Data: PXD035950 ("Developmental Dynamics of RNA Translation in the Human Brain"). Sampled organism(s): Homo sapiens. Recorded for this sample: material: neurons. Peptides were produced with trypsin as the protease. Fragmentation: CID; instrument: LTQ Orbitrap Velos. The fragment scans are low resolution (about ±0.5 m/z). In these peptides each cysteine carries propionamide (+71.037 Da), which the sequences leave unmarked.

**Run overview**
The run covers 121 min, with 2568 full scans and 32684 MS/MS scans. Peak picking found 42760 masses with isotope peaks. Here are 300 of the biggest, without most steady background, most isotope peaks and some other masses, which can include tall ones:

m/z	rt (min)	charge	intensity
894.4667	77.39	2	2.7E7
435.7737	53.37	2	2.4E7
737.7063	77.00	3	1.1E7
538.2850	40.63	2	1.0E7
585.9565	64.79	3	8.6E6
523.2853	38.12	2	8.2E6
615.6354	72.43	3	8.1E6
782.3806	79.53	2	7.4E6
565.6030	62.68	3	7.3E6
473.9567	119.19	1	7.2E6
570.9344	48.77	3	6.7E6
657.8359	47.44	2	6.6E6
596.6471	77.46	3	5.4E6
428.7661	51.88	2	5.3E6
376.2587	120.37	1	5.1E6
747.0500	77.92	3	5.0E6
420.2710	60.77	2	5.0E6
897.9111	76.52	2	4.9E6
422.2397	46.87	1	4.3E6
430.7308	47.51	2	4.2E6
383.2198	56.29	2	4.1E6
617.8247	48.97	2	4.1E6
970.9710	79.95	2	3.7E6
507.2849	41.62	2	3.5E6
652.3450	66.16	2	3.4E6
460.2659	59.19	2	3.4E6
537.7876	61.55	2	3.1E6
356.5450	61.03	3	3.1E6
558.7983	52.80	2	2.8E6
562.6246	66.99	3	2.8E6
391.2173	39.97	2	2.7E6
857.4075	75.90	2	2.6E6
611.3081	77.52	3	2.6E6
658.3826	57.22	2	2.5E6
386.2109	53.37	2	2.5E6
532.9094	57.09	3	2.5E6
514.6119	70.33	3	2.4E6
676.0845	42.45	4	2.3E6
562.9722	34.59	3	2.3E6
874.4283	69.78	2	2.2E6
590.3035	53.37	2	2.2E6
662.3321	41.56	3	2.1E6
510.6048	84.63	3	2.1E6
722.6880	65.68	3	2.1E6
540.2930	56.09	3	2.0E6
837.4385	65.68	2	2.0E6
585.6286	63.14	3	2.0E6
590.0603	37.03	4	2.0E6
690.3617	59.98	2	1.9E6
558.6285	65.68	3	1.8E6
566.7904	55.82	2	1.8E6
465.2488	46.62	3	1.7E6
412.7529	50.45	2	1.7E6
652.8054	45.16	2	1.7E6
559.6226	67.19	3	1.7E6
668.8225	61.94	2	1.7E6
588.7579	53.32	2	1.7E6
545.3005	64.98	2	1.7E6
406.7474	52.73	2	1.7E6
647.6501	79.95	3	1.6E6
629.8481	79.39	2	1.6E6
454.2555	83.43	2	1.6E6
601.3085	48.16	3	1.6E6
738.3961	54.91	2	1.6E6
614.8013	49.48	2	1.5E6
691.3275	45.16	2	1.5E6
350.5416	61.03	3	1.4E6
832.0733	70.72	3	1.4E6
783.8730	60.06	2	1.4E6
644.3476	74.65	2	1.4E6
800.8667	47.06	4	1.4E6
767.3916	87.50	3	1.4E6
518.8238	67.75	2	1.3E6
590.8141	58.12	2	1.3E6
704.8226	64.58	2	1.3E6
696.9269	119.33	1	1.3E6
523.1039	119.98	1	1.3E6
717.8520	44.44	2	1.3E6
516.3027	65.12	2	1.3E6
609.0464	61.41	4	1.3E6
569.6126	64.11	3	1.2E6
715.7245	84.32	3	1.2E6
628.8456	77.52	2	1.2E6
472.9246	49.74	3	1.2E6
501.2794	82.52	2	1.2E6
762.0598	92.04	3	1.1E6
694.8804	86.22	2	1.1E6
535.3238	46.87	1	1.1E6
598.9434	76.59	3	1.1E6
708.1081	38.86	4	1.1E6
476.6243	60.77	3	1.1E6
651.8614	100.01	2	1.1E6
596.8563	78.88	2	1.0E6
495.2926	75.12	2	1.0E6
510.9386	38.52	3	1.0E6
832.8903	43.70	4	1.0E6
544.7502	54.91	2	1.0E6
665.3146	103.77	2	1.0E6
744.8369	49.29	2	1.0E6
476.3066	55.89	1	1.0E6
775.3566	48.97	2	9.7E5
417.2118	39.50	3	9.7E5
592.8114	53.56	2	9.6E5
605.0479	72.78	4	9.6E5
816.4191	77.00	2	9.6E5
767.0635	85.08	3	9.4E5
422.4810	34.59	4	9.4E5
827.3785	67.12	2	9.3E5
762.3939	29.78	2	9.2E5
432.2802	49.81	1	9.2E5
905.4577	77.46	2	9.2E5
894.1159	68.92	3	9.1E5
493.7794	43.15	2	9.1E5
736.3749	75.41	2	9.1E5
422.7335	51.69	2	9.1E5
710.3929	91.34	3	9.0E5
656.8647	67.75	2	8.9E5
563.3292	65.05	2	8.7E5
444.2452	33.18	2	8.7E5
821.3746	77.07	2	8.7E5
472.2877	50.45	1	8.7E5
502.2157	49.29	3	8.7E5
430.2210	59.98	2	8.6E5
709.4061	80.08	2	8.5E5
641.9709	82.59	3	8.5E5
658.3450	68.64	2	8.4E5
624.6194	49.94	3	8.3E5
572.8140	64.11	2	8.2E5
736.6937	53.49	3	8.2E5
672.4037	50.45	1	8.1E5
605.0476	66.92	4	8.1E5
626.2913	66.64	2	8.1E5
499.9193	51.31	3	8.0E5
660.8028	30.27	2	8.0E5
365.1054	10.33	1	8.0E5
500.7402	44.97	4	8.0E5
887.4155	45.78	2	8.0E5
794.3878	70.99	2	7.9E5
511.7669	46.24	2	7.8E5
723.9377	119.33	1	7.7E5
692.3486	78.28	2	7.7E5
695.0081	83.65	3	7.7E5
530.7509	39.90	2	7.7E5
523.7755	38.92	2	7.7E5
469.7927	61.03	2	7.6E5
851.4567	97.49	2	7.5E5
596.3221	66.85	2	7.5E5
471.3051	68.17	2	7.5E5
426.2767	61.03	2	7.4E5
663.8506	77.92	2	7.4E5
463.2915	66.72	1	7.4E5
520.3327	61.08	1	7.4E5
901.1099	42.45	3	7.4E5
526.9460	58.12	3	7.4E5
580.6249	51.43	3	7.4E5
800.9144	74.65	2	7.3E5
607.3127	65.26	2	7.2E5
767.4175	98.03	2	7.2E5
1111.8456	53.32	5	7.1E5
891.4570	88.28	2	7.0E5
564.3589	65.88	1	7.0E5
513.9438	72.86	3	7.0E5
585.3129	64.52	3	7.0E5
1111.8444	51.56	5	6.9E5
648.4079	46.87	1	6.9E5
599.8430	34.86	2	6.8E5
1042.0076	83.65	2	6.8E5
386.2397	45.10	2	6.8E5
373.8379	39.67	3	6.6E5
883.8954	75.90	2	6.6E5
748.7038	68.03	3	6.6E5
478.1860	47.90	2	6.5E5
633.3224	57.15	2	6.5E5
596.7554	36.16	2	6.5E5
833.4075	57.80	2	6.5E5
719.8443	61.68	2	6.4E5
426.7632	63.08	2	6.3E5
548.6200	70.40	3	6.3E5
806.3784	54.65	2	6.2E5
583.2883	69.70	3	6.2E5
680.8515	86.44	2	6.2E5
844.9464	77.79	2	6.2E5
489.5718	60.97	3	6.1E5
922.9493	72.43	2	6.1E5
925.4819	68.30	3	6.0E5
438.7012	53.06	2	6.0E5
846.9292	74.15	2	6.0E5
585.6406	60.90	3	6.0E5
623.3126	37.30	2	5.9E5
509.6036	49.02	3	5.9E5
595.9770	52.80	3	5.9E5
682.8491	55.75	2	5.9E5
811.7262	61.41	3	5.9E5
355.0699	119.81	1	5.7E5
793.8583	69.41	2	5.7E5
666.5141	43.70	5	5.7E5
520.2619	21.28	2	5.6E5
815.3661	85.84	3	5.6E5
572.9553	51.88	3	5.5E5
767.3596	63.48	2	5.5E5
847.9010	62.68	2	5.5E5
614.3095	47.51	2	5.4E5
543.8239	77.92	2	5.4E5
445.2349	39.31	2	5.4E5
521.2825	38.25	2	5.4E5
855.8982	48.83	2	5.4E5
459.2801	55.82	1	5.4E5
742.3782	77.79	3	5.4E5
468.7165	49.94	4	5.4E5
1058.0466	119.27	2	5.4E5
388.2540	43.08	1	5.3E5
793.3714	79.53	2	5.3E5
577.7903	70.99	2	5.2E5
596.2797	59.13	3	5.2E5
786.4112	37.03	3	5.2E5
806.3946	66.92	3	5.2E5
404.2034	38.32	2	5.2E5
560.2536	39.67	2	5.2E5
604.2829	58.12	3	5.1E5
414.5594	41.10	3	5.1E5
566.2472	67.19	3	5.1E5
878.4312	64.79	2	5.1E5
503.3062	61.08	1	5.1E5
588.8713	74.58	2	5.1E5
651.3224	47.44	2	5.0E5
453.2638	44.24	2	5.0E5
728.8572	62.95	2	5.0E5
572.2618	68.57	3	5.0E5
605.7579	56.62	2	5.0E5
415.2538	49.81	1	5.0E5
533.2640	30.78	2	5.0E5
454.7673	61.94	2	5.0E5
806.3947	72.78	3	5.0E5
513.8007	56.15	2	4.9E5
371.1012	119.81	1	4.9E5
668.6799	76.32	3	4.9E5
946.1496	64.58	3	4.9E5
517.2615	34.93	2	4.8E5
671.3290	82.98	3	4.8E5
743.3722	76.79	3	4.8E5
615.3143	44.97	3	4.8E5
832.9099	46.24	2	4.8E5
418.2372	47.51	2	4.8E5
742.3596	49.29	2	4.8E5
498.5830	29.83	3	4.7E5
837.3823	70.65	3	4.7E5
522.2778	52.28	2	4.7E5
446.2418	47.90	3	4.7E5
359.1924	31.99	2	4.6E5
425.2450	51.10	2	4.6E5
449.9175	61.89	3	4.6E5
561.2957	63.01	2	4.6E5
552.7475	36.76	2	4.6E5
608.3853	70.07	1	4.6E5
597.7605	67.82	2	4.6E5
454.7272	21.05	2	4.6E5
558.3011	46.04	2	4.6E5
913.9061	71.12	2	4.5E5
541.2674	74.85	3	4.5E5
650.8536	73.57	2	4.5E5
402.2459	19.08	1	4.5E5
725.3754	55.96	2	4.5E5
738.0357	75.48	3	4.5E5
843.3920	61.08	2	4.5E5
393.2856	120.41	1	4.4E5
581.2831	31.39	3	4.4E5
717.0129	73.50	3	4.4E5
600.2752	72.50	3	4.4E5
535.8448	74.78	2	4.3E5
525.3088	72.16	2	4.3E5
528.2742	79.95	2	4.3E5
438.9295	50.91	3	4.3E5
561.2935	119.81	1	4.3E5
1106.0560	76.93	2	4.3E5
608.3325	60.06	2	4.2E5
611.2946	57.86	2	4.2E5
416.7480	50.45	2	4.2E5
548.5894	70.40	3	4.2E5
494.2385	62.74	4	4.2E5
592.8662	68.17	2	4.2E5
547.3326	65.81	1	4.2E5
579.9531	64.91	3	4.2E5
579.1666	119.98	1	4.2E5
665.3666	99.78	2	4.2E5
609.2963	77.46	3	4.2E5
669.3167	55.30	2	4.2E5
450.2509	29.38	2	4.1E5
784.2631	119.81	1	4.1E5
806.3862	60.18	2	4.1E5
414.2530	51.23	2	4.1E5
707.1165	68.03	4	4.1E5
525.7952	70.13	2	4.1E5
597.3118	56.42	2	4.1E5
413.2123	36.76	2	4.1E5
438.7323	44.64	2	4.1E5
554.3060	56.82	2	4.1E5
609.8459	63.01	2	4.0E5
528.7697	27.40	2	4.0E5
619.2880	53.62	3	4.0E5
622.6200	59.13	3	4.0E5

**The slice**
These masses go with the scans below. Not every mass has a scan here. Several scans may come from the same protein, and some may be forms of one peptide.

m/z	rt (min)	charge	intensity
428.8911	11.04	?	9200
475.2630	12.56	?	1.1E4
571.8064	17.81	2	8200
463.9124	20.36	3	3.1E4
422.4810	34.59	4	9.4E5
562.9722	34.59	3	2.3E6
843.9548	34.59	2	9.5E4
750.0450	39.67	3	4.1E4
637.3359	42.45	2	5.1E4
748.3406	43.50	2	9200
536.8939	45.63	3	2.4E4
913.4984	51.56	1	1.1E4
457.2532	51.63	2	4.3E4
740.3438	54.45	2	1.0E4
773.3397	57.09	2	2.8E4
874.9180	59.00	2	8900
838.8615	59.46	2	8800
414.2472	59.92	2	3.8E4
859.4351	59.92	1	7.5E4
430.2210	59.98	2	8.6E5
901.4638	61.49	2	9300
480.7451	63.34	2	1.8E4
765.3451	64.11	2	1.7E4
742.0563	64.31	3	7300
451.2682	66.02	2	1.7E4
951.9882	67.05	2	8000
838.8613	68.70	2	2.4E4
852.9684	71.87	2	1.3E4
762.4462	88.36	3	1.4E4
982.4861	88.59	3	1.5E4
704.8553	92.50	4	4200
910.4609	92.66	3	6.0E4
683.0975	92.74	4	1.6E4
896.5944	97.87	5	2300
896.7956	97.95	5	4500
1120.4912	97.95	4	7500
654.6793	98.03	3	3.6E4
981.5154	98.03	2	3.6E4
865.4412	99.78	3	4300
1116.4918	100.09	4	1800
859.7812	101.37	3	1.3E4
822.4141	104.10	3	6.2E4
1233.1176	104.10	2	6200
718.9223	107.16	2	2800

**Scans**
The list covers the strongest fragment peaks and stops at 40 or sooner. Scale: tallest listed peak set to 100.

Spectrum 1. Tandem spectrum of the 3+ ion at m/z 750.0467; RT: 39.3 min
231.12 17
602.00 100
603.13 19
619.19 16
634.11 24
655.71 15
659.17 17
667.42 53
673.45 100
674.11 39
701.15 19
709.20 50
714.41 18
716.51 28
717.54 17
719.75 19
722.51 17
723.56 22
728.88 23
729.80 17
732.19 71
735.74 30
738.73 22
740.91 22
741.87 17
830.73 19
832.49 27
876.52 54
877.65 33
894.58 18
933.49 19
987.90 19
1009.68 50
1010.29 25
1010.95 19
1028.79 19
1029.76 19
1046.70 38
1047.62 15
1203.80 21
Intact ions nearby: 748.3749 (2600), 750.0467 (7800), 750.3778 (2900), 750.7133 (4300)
Interpretation: TETQEKN[+0.9840]TLPTKETIEQEK
Certainty: 55%
Other candidates: TETQ[+0.9840]EKNTLPTKETIEQEK (prob. 5%); something unlisted (prob. 40%)
Source protein: Thymosin beta-10 (TMSB10, P63313), if the peptide is right
Assigned peaks, assuming the first:
* 876.52 = y7
* 602.00 = y10^2
* 709.20 = y12^2
* 830.73 = y14^2
* 1009.68 = y17^2
* 673.45 = y17^3
* 716.51 = y18^3
* 231.12 = b2
* 832.49 = b7
* 933.49 = b8
* 1046.70 = b9
* 877.65 = y7 iso1
* 1047.62 = b9 iso1

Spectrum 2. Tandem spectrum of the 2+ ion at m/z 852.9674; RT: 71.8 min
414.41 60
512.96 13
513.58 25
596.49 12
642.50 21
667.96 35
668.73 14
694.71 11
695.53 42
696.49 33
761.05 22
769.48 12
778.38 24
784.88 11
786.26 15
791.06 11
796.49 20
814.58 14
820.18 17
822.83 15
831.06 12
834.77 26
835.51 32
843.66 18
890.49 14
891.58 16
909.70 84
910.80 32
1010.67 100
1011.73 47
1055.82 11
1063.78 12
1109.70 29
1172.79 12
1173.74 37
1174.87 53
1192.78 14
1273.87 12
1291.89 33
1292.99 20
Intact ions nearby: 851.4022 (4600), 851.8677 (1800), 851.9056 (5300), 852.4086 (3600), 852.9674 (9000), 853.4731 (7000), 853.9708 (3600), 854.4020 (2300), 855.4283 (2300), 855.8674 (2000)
Interpretation: LAEGPQVTGPIEVPAAR
Certainty: 99%
Source protein: Cysteine-rich protein 2 (CRIP2, P52943)
Assigned peaks:
* 414.41 = y4
* 513.58 = y5
* 642.50 = y6
* 909.70 = y9
* 1010.67 = y10
* 1109.70 = y11
* 667.96 = y13^2
* 761.05 = y15^2
* 596.49 = b6
* 695.53 = b7
* 796.49 = b8
* 1063.78 = b11
* 1192.78 = b12
* 1291.89 = b13
* 891.58 = y9-H2O
* 1273.87 = b13-H2O
* 835.51 = b9-H2O or y8-NH3
* 910.80 = y9 iso1
* 1011.73 = y10 iso1
* 1292.99 = b13 iso1

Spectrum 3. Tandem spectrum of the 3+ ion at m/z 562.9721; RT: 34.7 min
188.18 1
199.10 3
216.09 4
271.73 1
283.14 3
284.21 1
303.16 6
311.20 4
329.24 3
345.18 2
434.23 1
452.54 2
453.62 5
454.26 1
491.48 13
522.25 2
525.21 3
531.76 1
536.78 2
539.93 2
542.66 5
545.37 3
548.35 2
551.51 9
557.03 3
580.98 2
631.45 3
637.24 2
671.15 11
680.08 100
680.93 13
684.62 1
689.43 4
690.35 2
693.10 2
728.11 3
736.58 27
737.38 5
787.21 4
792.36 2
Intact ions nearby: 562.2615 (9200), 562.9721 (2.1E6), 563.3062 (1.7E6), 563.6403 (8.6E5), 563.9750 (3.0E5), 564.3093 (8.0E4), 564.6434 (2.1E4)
Interpretation: NTLPTKETIEQEKR
Certainty: 99%
Source protein: Thymosin beta-10 (TMSB10, P63313)
Assigned peaks:
* 303.16 = y2
* 689.43 = y5
* 452.54 = y7^2
* 580.98 = y9^2
* 631.45 = y10^2
* 680.08 = y11^2
* 736.58 = y12^2
* 787.21 = y13^2
* 216.09 = b2
* 329.24 = b3
* 693.10 = b12^2
* 199.10 = b2-NH3
* 311.20 = b3-H2O
* 491.48 = y12^3 or b9-NH3^2
* 690.35 = y5 iso1

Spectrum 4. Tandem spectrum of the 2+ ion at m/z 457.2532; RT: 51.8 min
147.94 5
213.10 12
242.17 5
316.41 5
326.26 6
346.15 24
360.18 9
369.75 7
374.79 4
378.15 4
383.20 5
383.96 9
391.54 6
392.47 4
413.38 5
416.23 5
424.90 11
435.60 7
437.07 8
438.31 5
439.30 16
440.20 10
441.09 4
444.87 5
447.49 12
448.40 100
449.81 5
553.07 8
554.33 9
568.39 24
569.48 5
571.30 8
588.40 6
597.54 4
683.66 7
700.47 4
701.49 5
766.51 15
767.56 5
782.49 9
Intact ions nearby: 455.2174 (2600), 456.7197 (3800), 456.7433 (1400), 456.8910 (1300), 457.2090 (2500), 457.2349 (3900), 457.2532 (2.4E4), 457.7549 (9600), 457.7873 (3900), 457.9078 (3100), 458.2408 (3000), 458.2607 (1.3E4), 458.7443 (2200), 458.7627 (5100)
Interpretation: IVIQNPTE
Certainty: 95%
Source protein: Dynein light chain roadblock-type 1 (DYNLRB1, Q9NP97)
Assigned peaks:
* 346.15 = y3
* 588.40 = y5
* 701.49 = y6
* 213.10 = b2
* 326.26 = b3
* 568.39 = b5
* 766.51 = b7
* 571.30 = y5-NH3
* 782.49 = y7-H2O
* 448.40 = p-H2O^2
* 569.48 = b5 iso1
* 767.56 = b7 iso1

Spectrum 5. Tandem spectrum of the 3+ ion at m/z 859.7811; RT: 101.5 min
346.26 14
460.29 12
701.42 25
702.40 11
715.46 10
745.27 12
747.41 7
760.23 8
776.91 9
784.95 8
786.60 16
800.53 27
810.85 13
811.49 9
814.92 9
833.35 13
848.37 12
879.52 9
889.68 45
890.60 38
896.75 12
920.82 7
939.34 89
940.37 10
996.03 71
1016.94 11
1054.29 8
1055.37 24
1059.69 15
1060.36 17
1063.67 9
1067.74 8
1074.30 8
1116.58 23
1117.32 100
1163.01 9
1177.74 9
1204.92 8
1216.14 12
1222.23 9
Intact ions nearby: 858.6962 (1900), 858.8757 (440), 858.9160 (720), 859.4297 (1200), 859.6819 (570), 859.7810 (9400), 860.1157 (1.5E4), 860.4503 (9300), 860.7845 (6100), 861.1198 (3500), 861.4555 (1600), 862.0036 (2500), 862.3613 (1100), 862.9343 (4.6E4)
Interpretation: KNEIMVAPDKDYFLIVIQNPTE
Certainty: 99%
Source protein: Dynein light chain roadblock-type 1 (DYNLRB1, Q9NP97)
Assigned peaks:
* 346.26 = y3
* 460.29 = y4
* 701.42 = y6
* 800.53 = y7
* 848.37 = y14^2
* 896.75 = y15^2
* 715.46 = b6
* 786.60 = b7
* 833.35 = b14^2
* 889.68 = b15^2
* 939.34 = b16^2
* 996.03 = b17^2
* 1059.69 = b18^2
* 1116.58 = b19^2
* 810.85 = b21^3
* 1216.14 = b21^2 or y21-H2O^2
* 702.40 = y6 iso1

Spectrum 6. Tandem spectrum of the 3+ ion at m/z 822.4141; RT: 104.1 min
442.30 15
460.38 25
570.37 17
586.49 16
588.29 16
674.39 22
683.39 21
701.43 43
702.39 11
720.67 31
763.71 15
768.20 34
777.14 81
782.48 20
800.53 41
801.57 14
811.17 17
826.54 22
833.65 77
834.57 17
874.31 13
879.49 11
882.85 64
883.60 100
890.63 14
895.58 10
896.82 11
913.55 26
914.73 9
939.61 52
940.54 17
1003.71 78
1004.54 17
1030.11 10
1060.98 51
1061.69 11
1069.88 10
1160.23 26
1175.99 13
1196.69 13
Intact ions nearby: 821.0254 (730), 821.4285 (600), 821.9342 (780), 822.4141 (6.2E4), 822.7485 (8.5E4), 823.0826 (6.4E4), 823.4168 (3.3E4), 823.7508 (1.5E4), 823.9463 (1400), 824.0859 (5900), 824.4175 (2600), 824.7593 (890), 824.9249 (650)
Compared with scan 5, this peptide measures about 112.10 Da lighter. Recurring here: that scan's y4, y6, y7 and y15^2. Shifted by that mass, divided by the ion's charge: scan 5's b7 to 674.39 (b6 here), b14^2 to 777.14 (b13^2 here), b15^2 to 833.65 (b14^2 here), b16^2 to 882.85 (b15^2 here), b17^2 to 939.61 (b16^2 here).
Interpretation: NEIM[+15.9949]VAPDKDYFLIVIQNPTE
Certainty: 90%
Source protein: Dynein light chain roadblock-type 1 (DYNLRB1, Q9NP97)
Assigned peaks:
* 460.38 = y4
* 588.29 = y5
* 701.43 = y6
* 800.53 = y7
* 913.55 = y8
* 896.82 = y15^2
* 674.39 = b6
* 720.67 = b12^2
* 777.14 = b13^2
* 833.65 = b14^2
* 882.85 = b15^2
* 939.61 = b16^2
* 1003.71 = b17^2
* 1060.98 = b18^2
* 442.30 = y4-H2O
* 570.37 = y5-H2O
* 683.39 = y6-H2O
* 782.48 = y7-H2O
* 895.58 = y8-H2O
* 702.39 = y6 iso1
* 801.57 = y7 iso1
* 914.73 = y8 iso1

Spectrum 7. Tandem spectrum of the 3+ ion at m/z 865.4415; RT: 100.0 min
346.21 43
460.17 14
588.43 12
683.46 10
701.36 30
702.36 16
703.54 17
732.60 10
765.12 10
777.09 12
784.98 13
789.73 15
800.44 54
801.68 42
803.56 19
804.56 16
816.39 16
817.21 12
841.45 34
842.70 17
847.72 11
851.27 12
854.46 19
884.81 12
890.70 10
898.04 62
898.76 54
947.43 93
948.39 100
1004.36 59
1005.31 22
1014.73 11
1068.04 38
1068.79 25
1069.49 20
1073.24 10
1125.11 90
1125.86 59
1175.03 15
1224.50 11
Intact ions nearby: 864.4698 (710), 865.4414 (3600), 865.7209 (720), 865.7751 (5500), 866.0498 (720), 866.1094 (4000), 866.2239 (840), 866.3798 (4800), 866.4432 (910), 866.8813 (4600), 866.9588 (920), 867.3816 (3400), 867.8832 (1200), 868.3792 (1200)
Against scan 5, this peptide measures about 16.98 Da heavier. Shared peaks include that scan's y3, y4, y6 and y7. Moved by the same mass, divided by the ion's charge: that scan's b6 to 732.60, b7 to 803.56, b14^2 to 841.45, b15^2 to 898.04, b16^2 to 947.43.
Interpretation: KN[+0.9840]EIM[+15.9949]VAPDKDYFLIVIQNPTE
Certainty: 90%
Source protein: Dynein light chain roadblock-type 1 (DYNLRB1, Q9NP97)
Assigned peaks:
* 346.21 = y3
* 460.17 = y4
* 588.43 = y5
* 701.36 = y6
* 800.44 = y7
* 732.60 = b6
* 803.56 = b7
* 784.98 = b13^2
* 841.45 = b14^2
* 898.04 = b15^2
* 947.43 = b16^2
* 1004.36 = b17^2
* 1068.04 = b18^2
* 1125.11 = b19^2
* 683.46 = y6-H2O
* 702.36 = y6 iso1

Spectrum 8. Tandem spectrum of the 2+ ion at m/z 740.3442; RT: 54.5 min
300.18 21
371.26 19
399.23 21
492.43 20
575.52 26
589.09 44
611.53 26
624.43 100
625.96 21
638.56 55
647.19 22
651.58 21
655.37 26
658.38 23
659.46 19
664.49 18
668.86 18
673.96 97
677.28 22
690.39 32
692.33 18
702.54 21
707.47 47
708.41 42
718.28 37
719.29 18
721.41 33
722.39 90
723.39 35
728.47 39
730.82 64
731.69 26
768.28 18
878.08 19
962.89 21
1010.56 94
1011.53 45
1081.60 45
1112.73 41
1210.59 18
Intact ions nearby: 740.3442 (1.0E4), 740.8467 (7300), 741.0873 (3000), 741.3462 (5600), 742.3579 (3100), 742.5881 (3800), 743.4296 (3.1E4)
Interpretation: VAVEAPMREEYAD
Certainty: 99%
Source protein: Reticulon-4 (RTN4, Q9NQC3)
Assigned peaks:
* 1010.56 = y8
* 1081.60 = y9
* 1210.59 = y10
* 655.37 = y11^2
* 399.23 = b4
* 492.43 = b9^2
* 1112.73 = b10
* 638.56 = b11^2
* 673.96 = b12^2
* 371.26 = a4
* 1011.53 = y8 iso1

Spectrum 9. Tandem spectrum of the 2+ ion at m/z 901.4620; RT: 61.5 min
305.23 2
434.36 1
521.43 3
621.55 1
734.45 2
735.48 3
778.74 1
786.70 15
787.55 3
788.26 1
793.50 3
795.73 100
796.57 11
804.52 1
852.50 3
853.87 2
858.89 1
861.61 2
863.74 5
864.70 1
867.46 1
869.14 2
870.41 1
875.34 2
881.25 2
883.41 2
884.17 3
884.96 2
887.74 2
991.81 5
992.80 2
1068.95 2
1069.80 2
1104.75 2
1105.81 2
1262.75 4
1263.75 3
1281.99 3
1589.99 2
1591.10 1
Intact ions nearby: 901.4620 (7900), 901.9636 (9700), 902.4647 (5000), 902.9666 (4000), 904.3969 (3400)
Interpretation: VLPTEGTLQENVSEASK
Certainty: 99%
Source protein: Reticulon-4 (RTN4, Q9NQC3)
Assigned peaks:
* 521.43 = y5
* 863.74 = y8
* 991.81 = y9
* 1262.75 = y12
* 795.73 = y15^2
* 1281.99 = b12
* 786.70 = y15-H2O^2
* 793.50 = b8-H2O
* 864.70 = y8 iso1
* 992.80 = y9 iso1

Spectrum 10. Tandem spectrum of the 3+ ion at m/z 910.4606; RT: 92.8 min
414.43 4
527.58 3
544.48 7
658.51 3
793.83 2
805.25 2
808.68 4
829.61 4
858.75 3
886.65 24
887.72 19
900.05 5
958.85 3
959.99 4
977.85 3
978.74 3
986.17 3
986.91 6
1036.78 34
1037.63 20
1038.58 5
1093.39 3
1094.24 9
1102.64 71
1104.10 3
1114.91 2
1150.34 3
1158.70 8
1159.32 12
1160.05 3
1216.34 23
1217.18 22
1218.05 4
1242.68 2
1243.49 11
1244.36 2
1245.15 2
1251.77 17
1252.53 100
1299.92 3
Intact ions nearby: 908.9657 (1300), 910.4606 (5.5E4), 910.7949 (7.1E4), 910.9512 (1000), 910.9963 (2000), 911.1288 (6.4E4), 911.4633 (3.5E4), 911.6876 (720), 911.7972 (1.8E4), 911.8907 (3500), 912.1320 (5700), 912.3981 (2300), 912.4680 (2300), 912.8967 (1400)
Interpretation: NIADLMTQAGVEELESENKIPATQK
Certainty: 99%
Source protein: Heat shock factor-binding protein 1 (HSBP1, O75506)
Assigned peaks:
* 544.48 = y5
* 886.65 = y16^2
* 986.17 = y18^2
* 1036.78 = y19^2
* 1158.70 = y21^2
* 1216.34 = y22^2
* 1251.77 = y23^2
* 414.43 = b4
* 658.51 = b6
* 958.85 = b9
* 1114.91 = b11

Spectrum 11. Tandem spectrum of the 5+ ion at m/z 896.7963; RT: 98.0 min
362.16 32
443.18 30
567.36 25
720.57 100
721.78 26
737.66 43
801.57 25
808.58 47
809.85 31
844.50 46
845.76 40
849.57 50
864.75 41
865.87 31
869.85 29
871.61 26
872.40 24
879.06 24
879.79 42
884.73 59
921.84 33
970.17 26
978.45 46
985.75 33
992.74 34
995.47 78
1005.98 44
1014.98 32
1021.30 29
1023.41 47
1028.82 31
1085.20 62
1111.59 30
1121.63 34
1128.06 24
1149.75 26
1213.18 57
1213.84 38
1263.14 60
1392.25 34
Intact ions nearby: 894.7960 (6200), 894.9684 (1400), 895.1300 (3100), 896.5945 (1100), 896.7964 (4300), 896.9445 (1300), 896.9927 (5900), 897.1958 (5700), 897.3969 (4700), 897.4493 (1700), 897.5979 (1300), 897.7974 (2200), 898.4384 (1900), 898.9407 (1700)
Interpretation: SFRPLLGLPDADDDAFEEYSADVEEEEPEADHPQM[+15.9949]GVSQQ isolated at M+1
Certainty: 60%
Other candidates: something unlisted (prob. 40%)
Source protein: Maturin (MTURN, Q8N3F0), if the peptide is right
Assigned peaks:
* 362.16 = y3
* 720.57 = y13^2
* 849.57 = y15^2
* 978.45 = y17^2
* 884.73 = b8
* 1213.18 = b22^2
* 1149.75 = b11-H2O
* 443.18 = b8^2 or y4-H2O

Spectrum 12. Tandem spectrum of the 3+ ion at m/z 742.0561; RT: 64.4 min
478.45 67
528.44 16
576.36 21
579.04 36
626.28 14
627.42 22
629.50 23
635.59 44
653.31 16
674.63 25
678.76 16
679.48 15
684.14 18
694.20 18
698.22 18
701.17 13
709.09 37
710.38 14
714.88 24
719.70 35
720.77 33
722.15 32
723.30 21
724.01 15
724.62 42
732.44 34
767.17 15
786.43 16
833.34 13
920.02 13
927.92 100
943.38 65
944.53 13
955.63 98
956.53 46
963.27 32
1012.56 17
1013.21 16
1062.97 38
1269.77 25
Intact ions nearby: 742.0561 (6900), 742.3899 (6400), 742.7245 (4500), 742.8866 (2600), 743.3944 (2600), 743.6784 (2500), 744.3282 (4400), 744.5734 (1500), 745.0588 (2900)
Interpretation: AEVAPVKDM[+15.9949]AQLPETEIAPAK
Certainty: 90%
Source protein: Microtubule-associated protein 4 (MAP4, P27816)
Assigned peaks:
* 478.45 = y9^2
* 927.92 = y17^2
* 963.27 = y18^2
* 1012.56 = y19^2
* 579.04 = b11^2
* 1269.77 = b12
* 635.59 = b12^2
* 684.14 = b13^2
* 920.02 = b17^2
* 955.63 = y9 or b18^2

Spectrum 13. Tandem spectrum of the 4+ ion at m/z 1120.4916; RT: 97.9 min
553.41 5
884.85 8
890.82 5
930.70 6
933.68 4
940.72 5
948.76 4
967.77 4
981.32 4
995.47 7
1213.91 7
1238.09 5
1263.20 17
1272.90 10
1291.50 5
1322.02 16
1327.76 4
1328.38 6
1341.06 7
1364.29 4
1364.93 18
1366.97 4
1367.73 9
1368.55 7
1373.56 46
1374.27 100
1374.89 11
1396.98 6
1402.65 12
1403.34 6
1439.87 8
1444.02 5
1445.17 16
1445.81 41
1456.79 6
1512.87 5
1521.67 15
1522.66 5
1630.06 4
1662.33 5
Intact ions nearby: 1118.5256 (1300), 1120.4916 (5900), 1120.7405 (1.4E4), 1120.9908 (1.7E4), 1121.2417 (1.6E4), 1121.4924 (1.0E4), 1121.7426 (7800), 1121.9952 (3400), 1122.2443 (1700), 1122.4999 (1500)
Interpretation: SFRPLLGLPDADDDAFEEYSADVEEEEPEADHPQM[+15.9949]GVSQQ
Certainty: 90%
Source protein: Maturin (MTURN, Q8N3F0)
Assigned peaks:
* 890.82 = y8
* 1213.91 = y11
* 1439.87 = y13
* 884.85 = b8
* 1512.87 = b14
* 930.70 = b17^2
* 1373.56 = b37^3
* 1402.65 = b38^3
* 1445.17 = b39^3
* 1367.73 = b37-H2O^3

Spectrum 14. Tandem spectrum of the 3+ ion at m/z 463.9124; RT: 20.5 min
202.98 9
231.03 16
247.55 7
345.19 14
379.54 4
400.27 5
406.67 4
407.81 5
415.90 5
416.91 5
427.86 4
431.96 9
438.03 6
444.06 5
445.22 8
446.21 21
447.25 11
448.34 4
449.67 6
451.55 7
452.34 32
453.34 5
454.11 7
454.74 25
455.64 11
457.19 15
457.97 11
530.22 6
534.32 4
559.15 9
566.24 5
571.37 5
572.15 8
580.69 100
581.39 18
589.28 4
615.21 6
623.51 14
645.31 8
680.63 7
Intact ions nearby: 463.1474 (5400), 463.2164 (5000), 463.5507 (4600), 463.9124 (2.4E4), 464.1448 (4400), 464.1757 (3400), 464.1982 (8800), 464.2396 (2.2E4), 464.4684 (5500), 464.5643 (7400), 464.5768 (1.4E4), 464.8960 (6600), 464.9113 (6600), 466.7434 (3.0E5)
Interpretation: TETQEKNTLPTK
Certainty: 99%
Source protein: Thymosin beta-10 (TMSB10, P63313)
Assigned peaks:
* 345.19 = y3
* 559.15 = y5
* 580.69 = y10^2
* 645.31 = y11^2
* 231.03 = b2
* 589.28 = b5
* 202.98 = a2

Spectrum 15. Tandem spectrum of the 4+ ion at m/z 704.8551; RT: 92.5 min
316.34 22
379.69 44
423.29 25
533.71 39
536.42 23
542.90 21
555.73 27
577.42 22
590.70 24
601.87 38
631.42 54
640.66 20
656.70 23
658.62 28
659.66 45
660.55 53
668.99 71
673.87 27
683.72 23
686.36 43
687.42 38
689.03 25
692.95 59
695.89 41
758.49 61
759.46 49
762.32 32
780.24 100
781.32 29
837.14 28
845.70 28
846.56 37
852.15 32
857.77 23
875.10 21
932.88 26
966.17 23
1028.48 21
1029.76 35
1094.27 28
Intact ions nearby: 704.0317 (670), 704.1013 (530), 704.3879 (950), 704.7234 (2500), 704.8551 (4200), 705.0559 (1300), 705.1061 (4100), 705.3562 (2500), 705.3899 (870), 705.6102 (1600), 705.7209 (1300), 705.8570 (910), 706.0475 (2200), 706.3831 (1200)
Against scan 10, the neutral mass is about 87.03 Da heavier. Recurring here: that scan's b6. Shifted by that mass, divided by the ion's charge: scan 10's y5 to 631.42 (y6 here), y18^2 to 1029.76 (y19^2 here).
Interpretation: NIADLMTQAGVEELESENKIPATQKS
Certainty: 60%
Other candidates: something unlisted (prob. 40%)
Source protein: Heat shock factor-binding protein 1 (HSBP1, O75506), if the peptide is right
Assigned peaks:
* 631.42 = y6
* 316.34 = y6^2
* 852.15 = y15^2
* 1029.76 = y19^2
* 658.62 = b6

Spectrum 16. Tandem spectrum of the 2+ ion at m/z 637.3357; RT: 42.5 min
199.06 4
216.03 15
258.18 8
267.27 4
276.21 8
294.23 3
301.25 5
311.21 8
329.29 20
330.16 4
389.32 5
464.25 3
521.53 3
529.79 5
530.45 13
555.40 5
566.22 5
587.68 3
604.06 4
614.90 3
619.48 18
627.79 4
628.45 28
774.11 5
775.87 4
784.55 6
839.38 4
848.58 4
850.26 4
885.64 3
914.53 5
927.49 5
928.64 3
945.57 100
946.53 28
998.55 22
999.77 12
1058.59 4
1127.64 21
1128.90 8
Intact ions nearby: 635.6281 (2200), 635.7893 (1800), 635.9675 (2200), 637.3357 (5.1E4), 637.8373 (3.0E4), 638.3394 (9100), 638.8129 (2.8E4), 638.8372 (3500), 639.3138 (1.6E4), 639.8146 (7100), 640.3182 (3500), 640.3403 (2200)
Relative to scan 3, the neutral mass is about 413.24 Da lighter. Shared peaks include scan 3's b2 and b3. Shifted by that mass, divided by the ion's charge: scan 3's y5 to 276.21 (y2 here), y12^2 to 529.79 (y9^2 here).
Interpretation: NTLPTKETIEQ
Certainty: 99%
Source protein: Thymosin beta-10 (TMSB10, P63313)
Assigned peaks:
* 276.21 = y2
* 389.32 = y3
* 619.48 = y5
* 848.58 = y7
* 945.57 = y8
* 1058.59 = y9
* 529.79 = y9^2
* 216.03 = b2
* 329.29 = b3
* 784.55 = b7
* 885.64 = b8
* 998.55 = b9
* 1127.64 = b10
* 258.18 = y2-H2O
* 927.49 = y8-H2O
* 199.06 = b2-NH3
* 311.21 = b3-H2O
* 301.25 = a3
* 628.45 = p-H2O^2
* 946.53 = y8 iso1

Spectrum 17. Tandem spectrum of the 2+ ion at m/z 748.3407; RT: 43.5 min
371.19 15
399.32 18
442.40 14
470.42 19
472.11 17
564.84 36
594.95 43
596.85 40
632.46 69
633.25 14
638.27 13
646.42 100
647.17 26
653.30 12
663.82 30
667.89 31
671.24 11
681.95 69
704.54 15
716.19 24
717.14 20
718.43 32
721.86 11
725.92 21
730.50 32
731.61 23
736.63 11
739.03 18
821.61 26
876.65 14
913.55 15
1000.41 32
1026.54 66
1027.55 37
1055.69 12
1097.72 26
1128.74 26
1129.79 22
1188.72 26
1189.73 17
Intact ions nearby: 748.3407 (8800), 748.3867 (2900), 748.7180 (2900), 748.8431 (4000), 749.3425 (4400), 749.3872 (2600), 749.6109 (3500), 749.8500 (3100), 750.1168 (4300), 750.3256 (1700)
Against scan 8, the neutral mass is about 15.99 Da heavier. Shared peaks include that scan's b4. Shifted by that mass, divided by the ion's charge: scan 8's b10 to 1128.74, b11^2 to 646.42, b12^2 to 681.95, y8 to 1026.54, y9 to 1097.72.
Interpretation: VAVEAPM[+15.9949]REEYAD
Certainty: 75%
Other candidates: something unlisted (prob. 25%)
Source protein: Reticulon-4 (RTN4, Q9NQC3), if the peptide is right
Assigned peaks:
* 1026.54 = y8
* 1097.72 = y9
* 399.32 = b4
* 470.42 = b5
* 1128.74 = b10
* 564.84 = b10^2
* 646.42 = b11^2
* 681.95 = b12^2
* 442.40 = a5
* 1027.55 = y8 iso1
* 1129.79 = b10 iso1

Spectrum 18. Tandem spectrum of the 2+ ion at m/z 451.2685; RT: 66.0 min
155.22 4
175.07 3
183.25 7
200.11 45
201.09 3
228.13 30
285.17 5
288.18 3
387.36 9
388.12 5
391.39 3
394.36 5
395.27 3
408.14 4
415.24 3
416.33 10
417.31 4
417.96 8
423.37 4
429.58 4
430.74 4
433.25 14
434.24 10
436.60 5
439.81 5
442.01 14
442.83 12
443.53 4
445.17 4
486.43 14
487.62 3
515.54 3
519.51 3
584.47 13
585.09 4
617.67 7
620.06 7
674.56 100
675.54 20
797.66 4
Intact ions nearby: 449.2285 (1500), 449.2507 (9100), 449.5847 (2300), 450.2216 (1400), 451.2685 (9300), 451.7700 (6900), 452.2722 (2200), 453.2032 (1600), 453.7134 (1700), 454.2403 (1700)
Interpretation: CIVQVIR
Certainty: 80%
Other candidates: CIQVVIR (prob. 5%); something unlisted (prob. 15%)
Source protein: Protein MMS22-like (MMS22L, Q6ZRQ5), if the peptide is right
Assigned peaks, assuming the first:
* 175.07 = y1
* 387.36 = y3

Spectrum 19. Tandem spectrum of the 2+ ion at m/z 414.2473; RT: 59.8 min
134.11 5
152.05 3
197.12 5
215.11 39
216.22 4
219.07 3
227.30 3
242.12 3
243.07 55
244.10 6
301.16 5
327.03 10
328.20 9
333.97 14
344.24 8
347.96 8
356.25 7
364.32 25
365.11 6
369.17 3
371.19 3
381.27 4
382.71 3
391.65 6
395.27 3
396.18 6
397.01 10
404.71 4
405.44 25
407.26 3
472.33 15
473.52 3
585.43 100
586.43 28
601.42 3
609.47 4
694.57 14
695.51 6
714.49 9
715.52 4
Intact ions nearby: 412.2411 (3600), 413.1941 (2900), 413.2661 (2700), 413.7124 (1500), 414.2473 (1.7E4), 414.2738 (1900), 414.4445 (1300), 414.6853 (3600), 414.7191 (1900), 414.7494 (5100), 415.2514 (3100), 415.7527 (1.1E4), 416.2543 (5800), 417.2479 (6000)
Interpretation: IEVEIPK
Certainty: 30%
Other candidates: something unlisted (prob. 70%)
Source protein: RNA polymerase-associated protein LEO1 (LEO1, Q8WVC0), if the peptide is right
Assigned peaks:
* 585.43 = y5
* 714.49 = y6
* 243.07 = b2
* 215.11 = a2
* 405.44 = p-H2O^2
* 586.43 = y5 iso1
* 715.52 = y6 iso1

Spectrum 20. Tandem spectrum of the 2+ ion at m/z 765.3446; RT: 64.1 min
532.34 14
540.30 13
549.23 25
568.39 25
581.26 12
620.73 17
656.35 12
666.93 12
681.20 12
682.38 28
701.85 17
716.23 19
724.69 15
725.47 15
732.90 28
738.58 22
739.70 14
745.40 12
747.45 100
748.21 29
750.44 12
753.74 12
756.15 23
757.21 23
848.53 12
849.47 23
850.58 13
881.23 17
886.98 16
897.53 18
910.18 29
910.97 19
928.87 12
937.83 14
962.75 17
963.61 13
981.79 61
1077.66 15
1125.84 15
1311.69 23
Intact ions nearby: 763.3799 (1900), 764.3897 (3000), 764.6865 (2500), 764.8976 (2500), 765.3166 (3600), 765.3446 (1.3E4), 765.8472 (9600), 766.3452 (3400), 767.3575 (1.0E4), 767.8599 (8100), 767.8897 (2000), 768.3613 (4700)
Interpretation: STMDNPTTTQYASL
Certainty: 85%
Other candidates: something unlisted (prob. 15%)
Source protein: Dynein light chain roadblock-type 1 (DYNLRB1, Q9NP97)
Assigned peaks:
* 581.26 = y5
* 682.38 = y6
* 981.79 = y9
* 549.23 = b5
* 747.45 = b7
* 848.53 = b8
* 1077.66 = b10
* 1311.69 = b12
* 532.34 = b5-NH3

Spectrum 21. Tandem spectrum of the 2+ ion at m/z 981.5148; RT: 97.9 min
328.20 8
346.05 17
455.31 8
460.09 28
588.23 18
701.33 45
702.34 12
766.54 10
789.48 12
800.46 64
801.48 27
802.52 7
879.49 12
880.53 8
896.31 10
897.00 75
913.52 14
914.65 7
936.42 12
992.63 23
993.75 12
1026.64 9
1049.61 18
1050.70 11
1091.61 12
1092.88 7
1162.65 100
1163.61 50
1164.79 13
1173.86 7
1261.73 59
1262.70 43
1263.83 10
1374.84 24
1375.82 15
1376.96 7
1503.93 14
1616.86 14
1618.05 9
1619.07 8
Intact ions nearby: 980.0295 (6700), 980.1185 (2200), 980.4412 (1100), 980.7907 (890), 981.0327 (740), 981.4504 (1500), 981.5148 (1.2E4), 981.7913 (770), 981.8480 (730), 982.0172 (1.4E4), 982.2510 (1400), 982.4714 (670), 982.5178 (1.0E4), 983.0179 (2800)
Relative to scan 5, this peptide measures about 615.31 Da lighter. Shared peaks include that scan's y3, y4, y6 and y7.
Interpretation: VAPDKDYFLIVIQNPTE
Certainty: 99%
Source protein: Dynein light chain roadblock-type 1 (DYNLRB1, Q9NP97)
Assigned peaks:
* 346.05 = y3
* 460.09 = y4
* 588.23 = y5
* 701.33 = y6
* 800.46 = y7
* 913.52 = y8
* 1026.64 = y9
* 1173.86 = y10
* 789.48 = b7
* 936.42 = b8
* 1049.61 = b9
* 1162.65 = b10
* 1261.73 = b11
* 1374.84 = b12
* 1616.86 = b14
* 328.20 = y3-H2O
* 702.34 = y6 iso1
* 801.48 = y7 iso1
* 914.65 = y8 iso1
* 1050.70 = b9 iso1
* 1163.61 = b10 iso1
* 1262.70 = b11 iso1
* 1375.82 = b12 iso1
* 1618.05 = b14 iso1

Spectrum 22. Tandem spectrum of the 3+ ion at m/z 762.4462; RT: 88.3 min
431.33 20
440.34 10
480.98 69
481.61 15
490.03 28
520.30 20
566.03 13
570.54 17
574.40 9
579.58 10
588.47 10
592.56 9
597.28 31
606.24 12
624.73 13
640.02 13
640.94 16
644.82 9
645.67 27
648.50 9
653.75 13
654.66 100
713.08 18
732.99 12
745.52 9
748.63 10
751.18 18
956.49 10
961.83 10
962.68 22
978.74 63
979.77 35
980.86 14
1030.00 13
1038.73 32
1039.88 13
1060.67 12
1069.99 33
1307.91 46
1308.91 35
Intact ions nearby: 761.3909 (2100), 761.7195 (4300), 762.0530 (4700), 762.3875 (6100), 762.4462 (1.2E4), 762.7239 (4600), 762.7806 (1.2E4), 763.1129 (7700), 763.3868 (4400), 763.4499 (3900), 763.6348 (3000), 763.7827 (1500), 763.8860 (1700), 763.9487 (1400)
Interpretation: LRPLVQATVPATPEQPVLDLK
Certainty: 90%
Source protein: Putative cytochrome b-c1 complex subunit Rieske-like protein 1 (UQCRFS1P1, P0C7P4) (or a close relative)
Assigned peaks:
* 1038.73 = y9
* 606.24 = y11^2
* 1307.91 = y12
* 654.66 = y12^2
* 579.58 = b5
* 440.34 = b8^2
* 978.74 = b9
* 490.03 = b9^2
* 624.73 = b12^2
* 956.49 = b18^2
* 1069.99 = b20^2
* 645.67 = y12-H2O^2
* 570.54 = y10^2 or y5-NH3
* 979.77 = b9 iso1
* 1039.88 = y9 iso1
* 1308.91 = y12 iso1

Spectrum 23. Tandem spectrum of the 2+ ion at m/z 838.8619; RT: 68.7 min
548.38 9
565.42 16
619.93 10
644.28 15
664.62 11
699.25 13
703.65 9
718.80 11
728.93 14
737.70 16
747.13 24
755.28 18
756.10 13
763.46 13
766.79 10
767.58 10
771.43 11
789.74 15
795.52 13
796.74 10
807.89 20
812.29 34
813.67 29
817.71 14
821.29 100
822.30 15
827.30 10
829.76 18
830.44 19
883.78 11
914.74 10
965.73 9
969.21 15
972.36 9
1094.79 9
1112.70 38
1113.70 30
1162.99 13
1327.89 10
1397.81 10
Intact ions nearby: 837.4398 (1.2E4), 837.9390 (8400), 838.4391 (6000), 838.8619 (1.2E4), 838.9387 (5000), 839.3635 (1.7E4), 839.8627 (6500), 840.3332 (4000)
Interpretation: STM[+15.9949]DNPTTTQYASLM
Certainty: 50%
Other candidates: something unlisted (prob. 50%)
Source protein: Dynein light chain roadblock-type 1 (DYNLRB1, Q9NP97), if the peptide is right
Assigned peaks:
* 813.67 = y7
* 914.74 = y8
* 1112.70 = y10
* 565.42 = b5
* 763.46 = b7
* 965.73 = b9
* 1327.89 = b12
* 795.52 = y7-H2O
* 548.38 = b5-NH3
* 644.28 = b6-H2O
* 1397.81 = b13-NH3
* 1113.70 = y10 iso1

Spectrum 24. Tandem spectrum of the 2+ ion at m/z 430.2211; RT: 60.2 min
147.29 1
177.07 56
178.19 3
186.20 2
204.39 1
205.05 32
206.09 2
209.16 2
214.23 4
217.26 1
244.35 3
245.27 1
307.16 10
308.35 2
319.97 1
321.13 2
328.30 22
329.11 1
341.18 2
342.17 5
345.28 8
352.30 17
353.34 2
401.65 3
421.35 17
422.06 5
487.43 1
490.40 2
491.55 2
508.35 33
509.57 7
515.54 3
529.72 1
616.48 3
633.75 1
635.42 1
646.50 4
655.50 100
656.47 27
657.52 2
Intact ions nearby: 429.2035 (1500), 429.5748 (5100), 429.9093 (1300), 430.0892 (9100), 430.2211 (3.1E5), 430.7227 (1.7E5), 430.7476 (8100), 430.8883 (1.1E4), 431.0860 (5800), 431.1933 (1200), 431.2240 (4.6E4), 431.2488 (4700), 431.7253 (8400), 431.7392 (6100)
Interpretation: GFFYTPK
Certainty: 99%
Source protein: Insulin, isoform 2 (INS-IGF2, F8WCM5) (or a close relative)
Assigned peaks:
* 244.35 = y2
* 345.28 = y3
* 508.35 = y4
* 655.50 = y5
* 205.05 = b2
* 352.30 = b3
* 515.54 = b4
* 616.48 = b5
* 490.40 = y4-H2O
* 177.07 = a2
* 328.30 = y3-NH3 or y5^2
* 421.35 = p-H2O^2
* 353.34 = b3 iso1
* 656.47 = y5 iso1

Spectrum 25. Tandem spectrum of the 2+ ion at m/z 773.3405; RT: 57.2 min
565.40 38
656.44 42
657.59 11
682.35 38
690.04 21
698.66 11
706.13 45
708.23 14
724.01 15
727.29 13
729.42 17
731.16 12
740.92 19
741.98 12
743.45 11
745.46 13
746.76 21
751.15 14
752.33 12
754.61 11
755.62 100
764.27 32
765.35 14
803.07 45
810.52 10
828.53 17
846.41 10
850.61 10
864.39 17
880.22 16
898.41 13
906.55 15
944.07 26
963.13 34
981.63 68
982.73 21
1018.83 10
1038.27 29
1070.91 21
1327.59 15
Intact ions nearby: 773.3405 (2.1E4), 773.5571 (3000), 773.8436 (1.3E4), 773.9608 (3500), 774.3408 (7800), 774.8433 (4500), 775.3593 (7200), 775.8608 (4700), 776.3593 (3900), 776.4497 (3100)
Relative to scan 20, the neutral mass is about 15.99 Da heavier. Shared peaks include that scan's y6 and y9. Moved by the same mass: that scan's b5 to 565.40, b8 to 864.39, b12 to 1327.59.
Interpretation: STM[+15.9949]DNPTTTQYASL
Certainty: 50%
Other candidates: something unlisted (prob. 50%)
Source protein: Dynein light chain roadblock-type 1 (DYNLRB1, Q9NP97), if the peptide is right
Assigned peaks:
* 682.35 = y6
* 981.63 = y9
* 565.40 = b5
* 864.39 = b8
* 1327.59 = b12
* 846.41 = b8-H2O
* 764.27 = p-H2O^2
* 982.73 = y9 iso1

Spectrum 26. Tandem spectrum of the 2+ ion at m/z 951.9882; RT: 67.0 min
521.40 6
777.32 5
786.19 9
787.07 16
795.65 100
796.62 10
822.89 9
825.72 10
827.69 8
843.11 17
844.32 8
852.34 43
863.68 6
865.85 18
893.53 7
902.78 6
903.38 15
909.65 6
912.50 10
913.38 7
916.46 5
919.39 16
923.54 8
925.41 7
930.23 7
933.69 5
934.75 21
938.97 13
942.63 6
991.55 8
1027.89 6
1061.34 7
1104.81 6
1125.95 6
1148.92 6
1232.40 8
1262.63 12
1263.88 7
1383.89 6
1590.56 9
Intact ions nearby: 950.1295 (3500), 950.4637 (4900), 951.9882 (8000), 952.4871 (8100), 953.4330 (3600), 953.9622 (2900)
Relative to scan 9, this peptide measures about 101.05 Da heavier. The peaks in common include scan 9's y5, y9, y12 and y15^2.
Interpretation: TVLPTEGTLQENVSEASK
Certainty: 90%
Source protein: Reticulon-4 (RTN4, Q9NQC3)
Assigned peaks:
* 521.40 = y5
* 991.55 = y9
* 1104.81 = y10
* 1262.63 = y12
* 795.65 = y15^2
* 852.34 = y16^2
* 912.50 = b9
* 843.11 = y16-H2O^2
* 913.38 = b9 iso1

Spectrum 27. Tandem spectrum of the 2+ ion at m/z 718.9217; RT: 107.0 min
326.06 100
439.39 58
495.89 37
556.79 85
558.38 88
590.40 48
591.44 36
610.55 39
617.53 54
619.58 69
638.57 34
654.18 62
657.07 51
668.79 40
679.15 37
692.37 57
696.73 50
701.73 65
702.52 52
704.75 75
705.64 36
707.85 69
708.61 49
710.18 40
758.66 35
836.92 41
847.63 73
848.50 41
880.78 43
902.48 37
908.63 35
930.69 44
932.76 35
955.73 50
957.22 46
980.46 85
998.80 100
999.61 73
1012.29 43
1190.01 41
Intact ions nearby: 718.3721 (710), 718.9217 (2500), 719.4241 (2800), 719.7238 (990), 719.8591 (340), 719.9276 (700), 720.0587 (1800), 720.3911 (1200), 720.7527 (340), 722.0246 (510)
Interpretation: no confident match

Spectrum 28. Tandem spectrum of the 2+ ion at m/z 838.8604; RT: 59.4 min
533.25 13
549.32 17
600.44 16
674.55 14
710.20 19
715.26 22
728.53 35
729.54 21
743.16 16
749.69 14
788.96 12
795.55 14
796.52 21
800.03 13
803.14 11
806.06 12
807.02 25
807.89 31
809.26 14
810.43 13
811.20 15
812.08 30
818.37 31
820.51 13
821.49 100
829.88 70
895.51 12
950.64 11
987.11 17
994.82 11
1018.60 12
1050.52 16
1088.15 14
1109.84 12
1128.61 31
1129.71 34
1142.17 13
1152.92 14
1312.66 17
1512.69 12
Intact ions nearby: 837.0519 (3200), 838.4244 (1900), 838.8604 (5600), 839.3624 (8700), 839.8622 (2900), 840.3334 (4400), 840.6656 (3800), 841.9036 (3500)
Interpretation: unknown

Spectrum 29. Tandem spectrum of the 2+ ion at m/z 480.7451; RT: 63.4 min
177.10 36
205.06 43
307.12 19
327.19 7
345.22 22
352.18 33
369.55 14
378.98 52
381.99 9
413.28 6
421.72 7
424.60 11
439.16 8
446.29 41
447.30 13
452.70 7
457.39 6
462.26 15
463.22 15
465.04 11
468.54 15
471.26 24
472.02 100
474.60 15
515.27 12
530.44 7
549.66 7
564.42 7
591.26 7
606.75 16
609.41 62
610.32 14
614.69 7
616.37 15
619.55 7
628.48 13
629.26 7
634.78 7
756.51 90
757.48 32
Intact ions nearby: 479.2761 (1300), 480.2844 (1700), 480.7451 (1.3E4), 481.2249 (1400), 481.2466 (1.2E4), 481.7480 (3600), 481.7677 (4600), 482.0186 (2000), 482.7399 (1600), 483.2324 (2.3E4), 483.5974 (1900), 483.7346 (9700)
Compared with scan 24, this peptide measures about 101.05 Da heavier. Shared peaks include that scan's b2, b3, b4 and b5. Moved by the same mass: that scan's y2 to 345.22 (y3 here), y3 to 446.29 (y4 here), y4 to 609.41 (y5 here), y5 to 756.51 (y6 here).
Interpretation: GFFYTPKT
Certainty: 99%
Source protein: Insulin, isoform 2 (INS-IGF2, F8WCM5) (or a close relative)
Assigned peaks:
* 345.22 = y3
* 446.29 = y4
* 609.41 = y5
* 756.51 = y6
* 378.98 = y6^2
* 205.06 = b2
* 352.18 = b3
* 515.27 = b4
* 616.37 = b5
* 327.19 = y3-H2O
* 591.26 = y5-H2O
* 177.10 = a2
* 472.02 = p-H2O^2
* 447.30 = y4 iso1
* 610.32 = y5 iso1
* 757.48 = y6 iso1

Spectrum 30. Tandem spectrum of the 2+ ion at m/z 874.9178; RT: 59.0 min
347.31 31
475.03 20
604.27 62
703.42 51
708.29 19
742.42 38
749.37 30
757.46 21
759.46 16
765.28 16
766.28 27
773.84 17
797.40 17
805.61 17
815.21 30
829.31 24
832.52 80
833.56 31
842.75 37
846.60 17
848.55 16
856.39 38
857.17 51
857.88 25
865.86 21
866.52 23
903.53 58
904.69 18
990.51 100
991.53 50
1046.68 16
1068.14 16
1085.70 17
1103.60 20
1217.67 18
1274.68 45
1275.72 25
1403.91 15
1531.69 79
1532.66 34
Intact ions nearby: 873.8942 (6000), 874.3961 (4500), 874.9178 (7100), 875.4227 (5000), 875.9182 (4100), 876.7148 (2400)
Interpretation: AMGSQGNLSAEVEQATR
Certainty: 99%
Source protein: V-type proton ATPase subunit G 2 (ATP6V1G2, O95670)
Assigned peaks:
* 347.31 = y3
* 604.27 = y5
* 703.42 = y6
* 832.52 = y7
* 903.53 = y8
* 990.51 = y9
* 1103.60 = y10
* 1217.67 = y11
* 1274.68 = y12
* 773.84 = y15^2
* 759.46 = b8
* 1085.70 = y10-H2O
* 742.42 = b8-NH3
* 829.31 = b9-NH3
* 865.86 = p-H2O^2
* 833.56 = y7 iso1
* 904.69 = y8 iso1
* 991.53 = y9 iso1
* 1275.72 = y12 iso1

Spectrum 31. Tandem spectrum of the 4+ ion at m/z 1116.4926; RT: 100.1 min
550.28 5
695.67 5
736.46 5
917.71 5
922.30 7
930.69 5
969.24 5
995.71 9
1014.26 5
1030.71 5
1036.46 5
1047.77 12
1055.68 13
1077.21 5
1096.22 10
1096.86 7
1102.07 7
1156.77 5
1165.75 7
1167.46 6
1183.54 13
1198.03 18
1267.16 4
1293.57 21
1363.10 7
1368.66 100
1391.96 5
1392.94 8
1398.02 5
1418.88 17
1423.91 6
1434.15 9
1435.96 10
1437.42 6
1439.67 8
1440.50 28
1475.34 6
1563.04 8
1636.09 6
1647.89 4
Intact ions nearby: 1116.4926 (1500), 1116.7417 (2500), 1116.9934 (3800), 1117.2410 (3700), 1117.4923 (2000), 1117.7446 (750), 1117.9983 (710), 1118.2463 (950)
Interpretation: SFRPLLGLPDADDDAFEEYSADVEEEEPEADHPQMGVSQQ
Certainty: 90%
Source protein: Maturin (MTURN, Q8N3F0)
Assigned peaks:
* 1423.91 = y13
* 1156.77 = y21^2
* 1096.86 = b10
* 1398.02 = b13
* 930.69 = b17^2
* 1391.96 = b25^2

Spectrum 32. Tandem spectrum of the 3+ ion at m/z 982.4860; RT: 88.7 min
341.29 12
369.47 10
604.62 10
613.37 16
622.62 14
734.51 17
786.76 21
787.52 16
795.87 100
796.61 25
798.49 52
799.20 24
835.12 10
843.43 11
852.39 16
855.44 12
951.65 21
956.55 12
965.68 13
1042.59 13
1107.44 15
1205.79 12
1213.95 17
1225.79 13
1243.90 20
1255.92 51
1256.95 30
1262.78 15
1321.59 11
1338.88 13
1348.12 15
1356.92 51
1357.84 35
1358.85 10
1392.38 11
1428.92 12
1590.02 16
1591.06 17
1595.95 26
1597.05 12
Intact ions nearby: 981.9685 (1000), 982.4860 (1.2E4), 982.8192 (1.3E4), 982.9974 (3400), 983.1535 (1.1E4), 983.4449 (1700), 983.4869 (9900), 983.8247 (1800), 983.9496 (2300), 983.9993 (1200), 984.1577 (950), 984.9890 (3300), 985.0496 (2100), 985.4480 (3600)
Relative to scan 26, this peptide measures about 1042.47 Da heavier. The peaks in common include that scan's y12, y15^2 and y16^2.
Interpretation: EHEYLGNLSTVLPTEGTLQENVSEASK
Certainty: 90%
Source protein: Reticulon-4 (RTN4, Q9NQC3)
Assigned peaks:
* 734.51 = y7
* 1205.79 = y11
* 1262.78 = y12
* 1590.02 = y15
* 795.87 = y15^2
* 852.39 = y16^2
* 956.55 = b8
* 1243.90 = b11
* 622.62 = b11^2
* 1321.59 = b24^2
* 786.76 = y15-H2O^2
* 1225.79 = b11-H2O
* 1338.88 = b12-H2O
* 1356.92 = b12 or b25^2
* 1591.06 = y15 iso1

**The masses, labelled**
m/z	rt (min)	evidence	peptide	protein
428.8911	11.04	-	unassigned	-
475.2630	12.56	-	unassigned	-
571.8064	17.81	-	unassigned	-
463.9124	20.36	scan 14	TETQEKNTLPTK	TMSB10
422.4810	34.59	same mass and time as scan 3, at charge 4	NTLPTKETIEQEKR	TMSB10
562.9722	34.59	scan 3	NTLPTKETIEQEKR	TMSB10
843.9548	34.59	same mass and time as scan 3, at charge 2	NTLPTKETIEQEKR	TMSB10
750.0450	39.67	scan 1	TETQEKN[+0.9840]TLPTKETIEQEK (uncertain)	TMSB10, if the peptide is right
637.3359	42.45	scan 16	NTLPTKETIEQ	TMSB10
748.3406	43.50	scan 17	VAVEAPM[+15.9949]REEYAD (uncertain)	RTN4, if the peptide is right
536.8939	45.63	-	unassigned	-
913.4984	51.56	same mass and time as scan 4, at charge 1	IVIQNPTE	DYNLRB1
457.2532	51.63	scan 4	IVIQNPTE	DYNLRB1
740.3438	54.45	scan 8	VAVEAPMREEYAD	RTN4
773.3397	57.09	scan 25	STM[+15.9949]DNPTTTQYASL (uncertain)	DYNLRB1, if the peptide is right
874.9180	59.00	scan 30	AMGSQGNLSAEVEQATR	ATP6V1G2
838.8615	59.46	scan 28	unassigned	-
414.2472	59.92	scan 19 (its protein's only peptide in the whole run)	IEVEIPK (only a guess)	LEO1, if the peptide is right (rests on one peptide)
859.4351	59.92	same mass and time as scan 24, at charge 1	GFFYTPK	INS-IGF2 (or a close relative)
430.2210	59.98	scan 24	GFFYTPK	INS-IGF2 (or a close relative)
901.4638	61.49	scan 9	VLPTEGTLQENVSEASK	RTN4
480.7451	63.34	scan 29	GFFYTPKT	INS-IGF2 (or a close relative)
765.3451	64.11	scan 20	STMDNPTTTQYASL	DYNLRB1
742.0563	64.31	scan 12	AEVAPVKDM[+15.9949]AQLPETEIAPAK	MAP4
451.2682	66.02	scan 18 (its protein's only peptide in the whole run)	CIVQVIR (uncertain)	MMS22L, if the peptide is right (rests on one peptide)
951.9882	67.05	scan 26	TVLPTEGTLQENVSEASK	RTN4
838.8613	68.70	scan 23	STM[+15.9949]DNPTTTQYASLM (uncertain)	DYNLRB1, if the peptide is right
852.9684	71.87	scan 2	LAEGPQVTGPIEVPAAR	CRIP2
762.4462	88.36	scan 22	LRPLVQATVPATPEQPVLDLK	UQCRFS1P1 (or a close relative)
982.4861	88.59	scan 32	EHEYLGNLSTVLPTEGTLQENVSEASK	RTN4
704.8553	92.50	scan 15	NIADLMTQAGVEELESENKIPATQKS (uncertain)	HSBP1, if the peptide is right
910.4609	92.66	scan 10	NIADLMTQAGVEELESENKIPATQK	HSBP1
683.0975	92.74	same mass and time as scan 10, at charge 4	NIADLMTQAGVEELESENKIPATQK	HSBP1
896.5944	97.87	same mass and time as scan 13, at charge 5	SFRPLLGLPDADDDAFEEYSADVEEEEPEADHPQM[+15.9949]GVSQQ	MTURN
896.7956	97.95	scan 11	SFRPLLGLPDADDDAFEEYSADVEEEEPEADHPQM[+15.9949]GVSQQ isolated at M+1 (uncertain)	MTURN, if the peptide is right
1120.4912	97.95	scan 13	SFRPLLGLPDADDDAFEEYSADVEEEEPEADHPQM[+15.9949]GVSQQ	MTURN
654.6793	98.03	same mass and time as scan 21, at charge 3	VAPDKDYFLIVIQNPTE	DYNLRB1
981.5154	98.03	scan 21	VAPDKDYFLIVIQNPTE	DYNLRB1
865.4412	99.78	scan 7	KN[+0.9840]EIM[+15.9949]VAPDKDYFLIVIQNPTE	DYNLRB1
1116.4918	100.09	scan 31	SFRPLLGLPDADDDAFEEYSADVEEEEPEADHPQMGVSQQ	MTURN
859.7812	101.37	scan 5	KNEIMVAPDKDYFLIVIQNPTE	DYNLRB1
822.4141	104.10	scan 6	NEIM[+15.9949]VAPDKDYFLIVIQNPTE	DYNLRB1
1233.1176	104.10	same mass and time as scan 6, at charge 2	NEIM[+15.9949]VAPDKDYFLIVIQNPTE	DYNLRB1
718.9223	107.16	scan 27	unassigned	-

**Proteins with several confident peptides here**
- Scans 3, 14 and 16: 3 peptides of Thymosin beta-10 (TMSB10, P63313). These scans cover residues 21-40 of its 44 residues. Scan 1 may belong here too.
- Scans 4, 5, 6, 7, 20 and 21: 5 peptides of Dynein light chain roadblock-type 1 (DYNLRB1, Q9NP97). These scans cover residues 32-45 and 75-96 of its 96 residues. Scans 23 and 25 may belong here too.
- Scans 8, 9, 26 and 32: 4 peptides of Reticulon-4 (RTN4, Q9NQC3). These scans cover residues 248-274 and 374-386 of its 1192 residues. Scan 17 may belong here too.
- Scans 24 and 29: 2 peptides of Insulin, isoform 2 (INS-IGF2, F8WCM5). These scans cover residues 47-54 of its 200 residues. Each could also come from a close relative.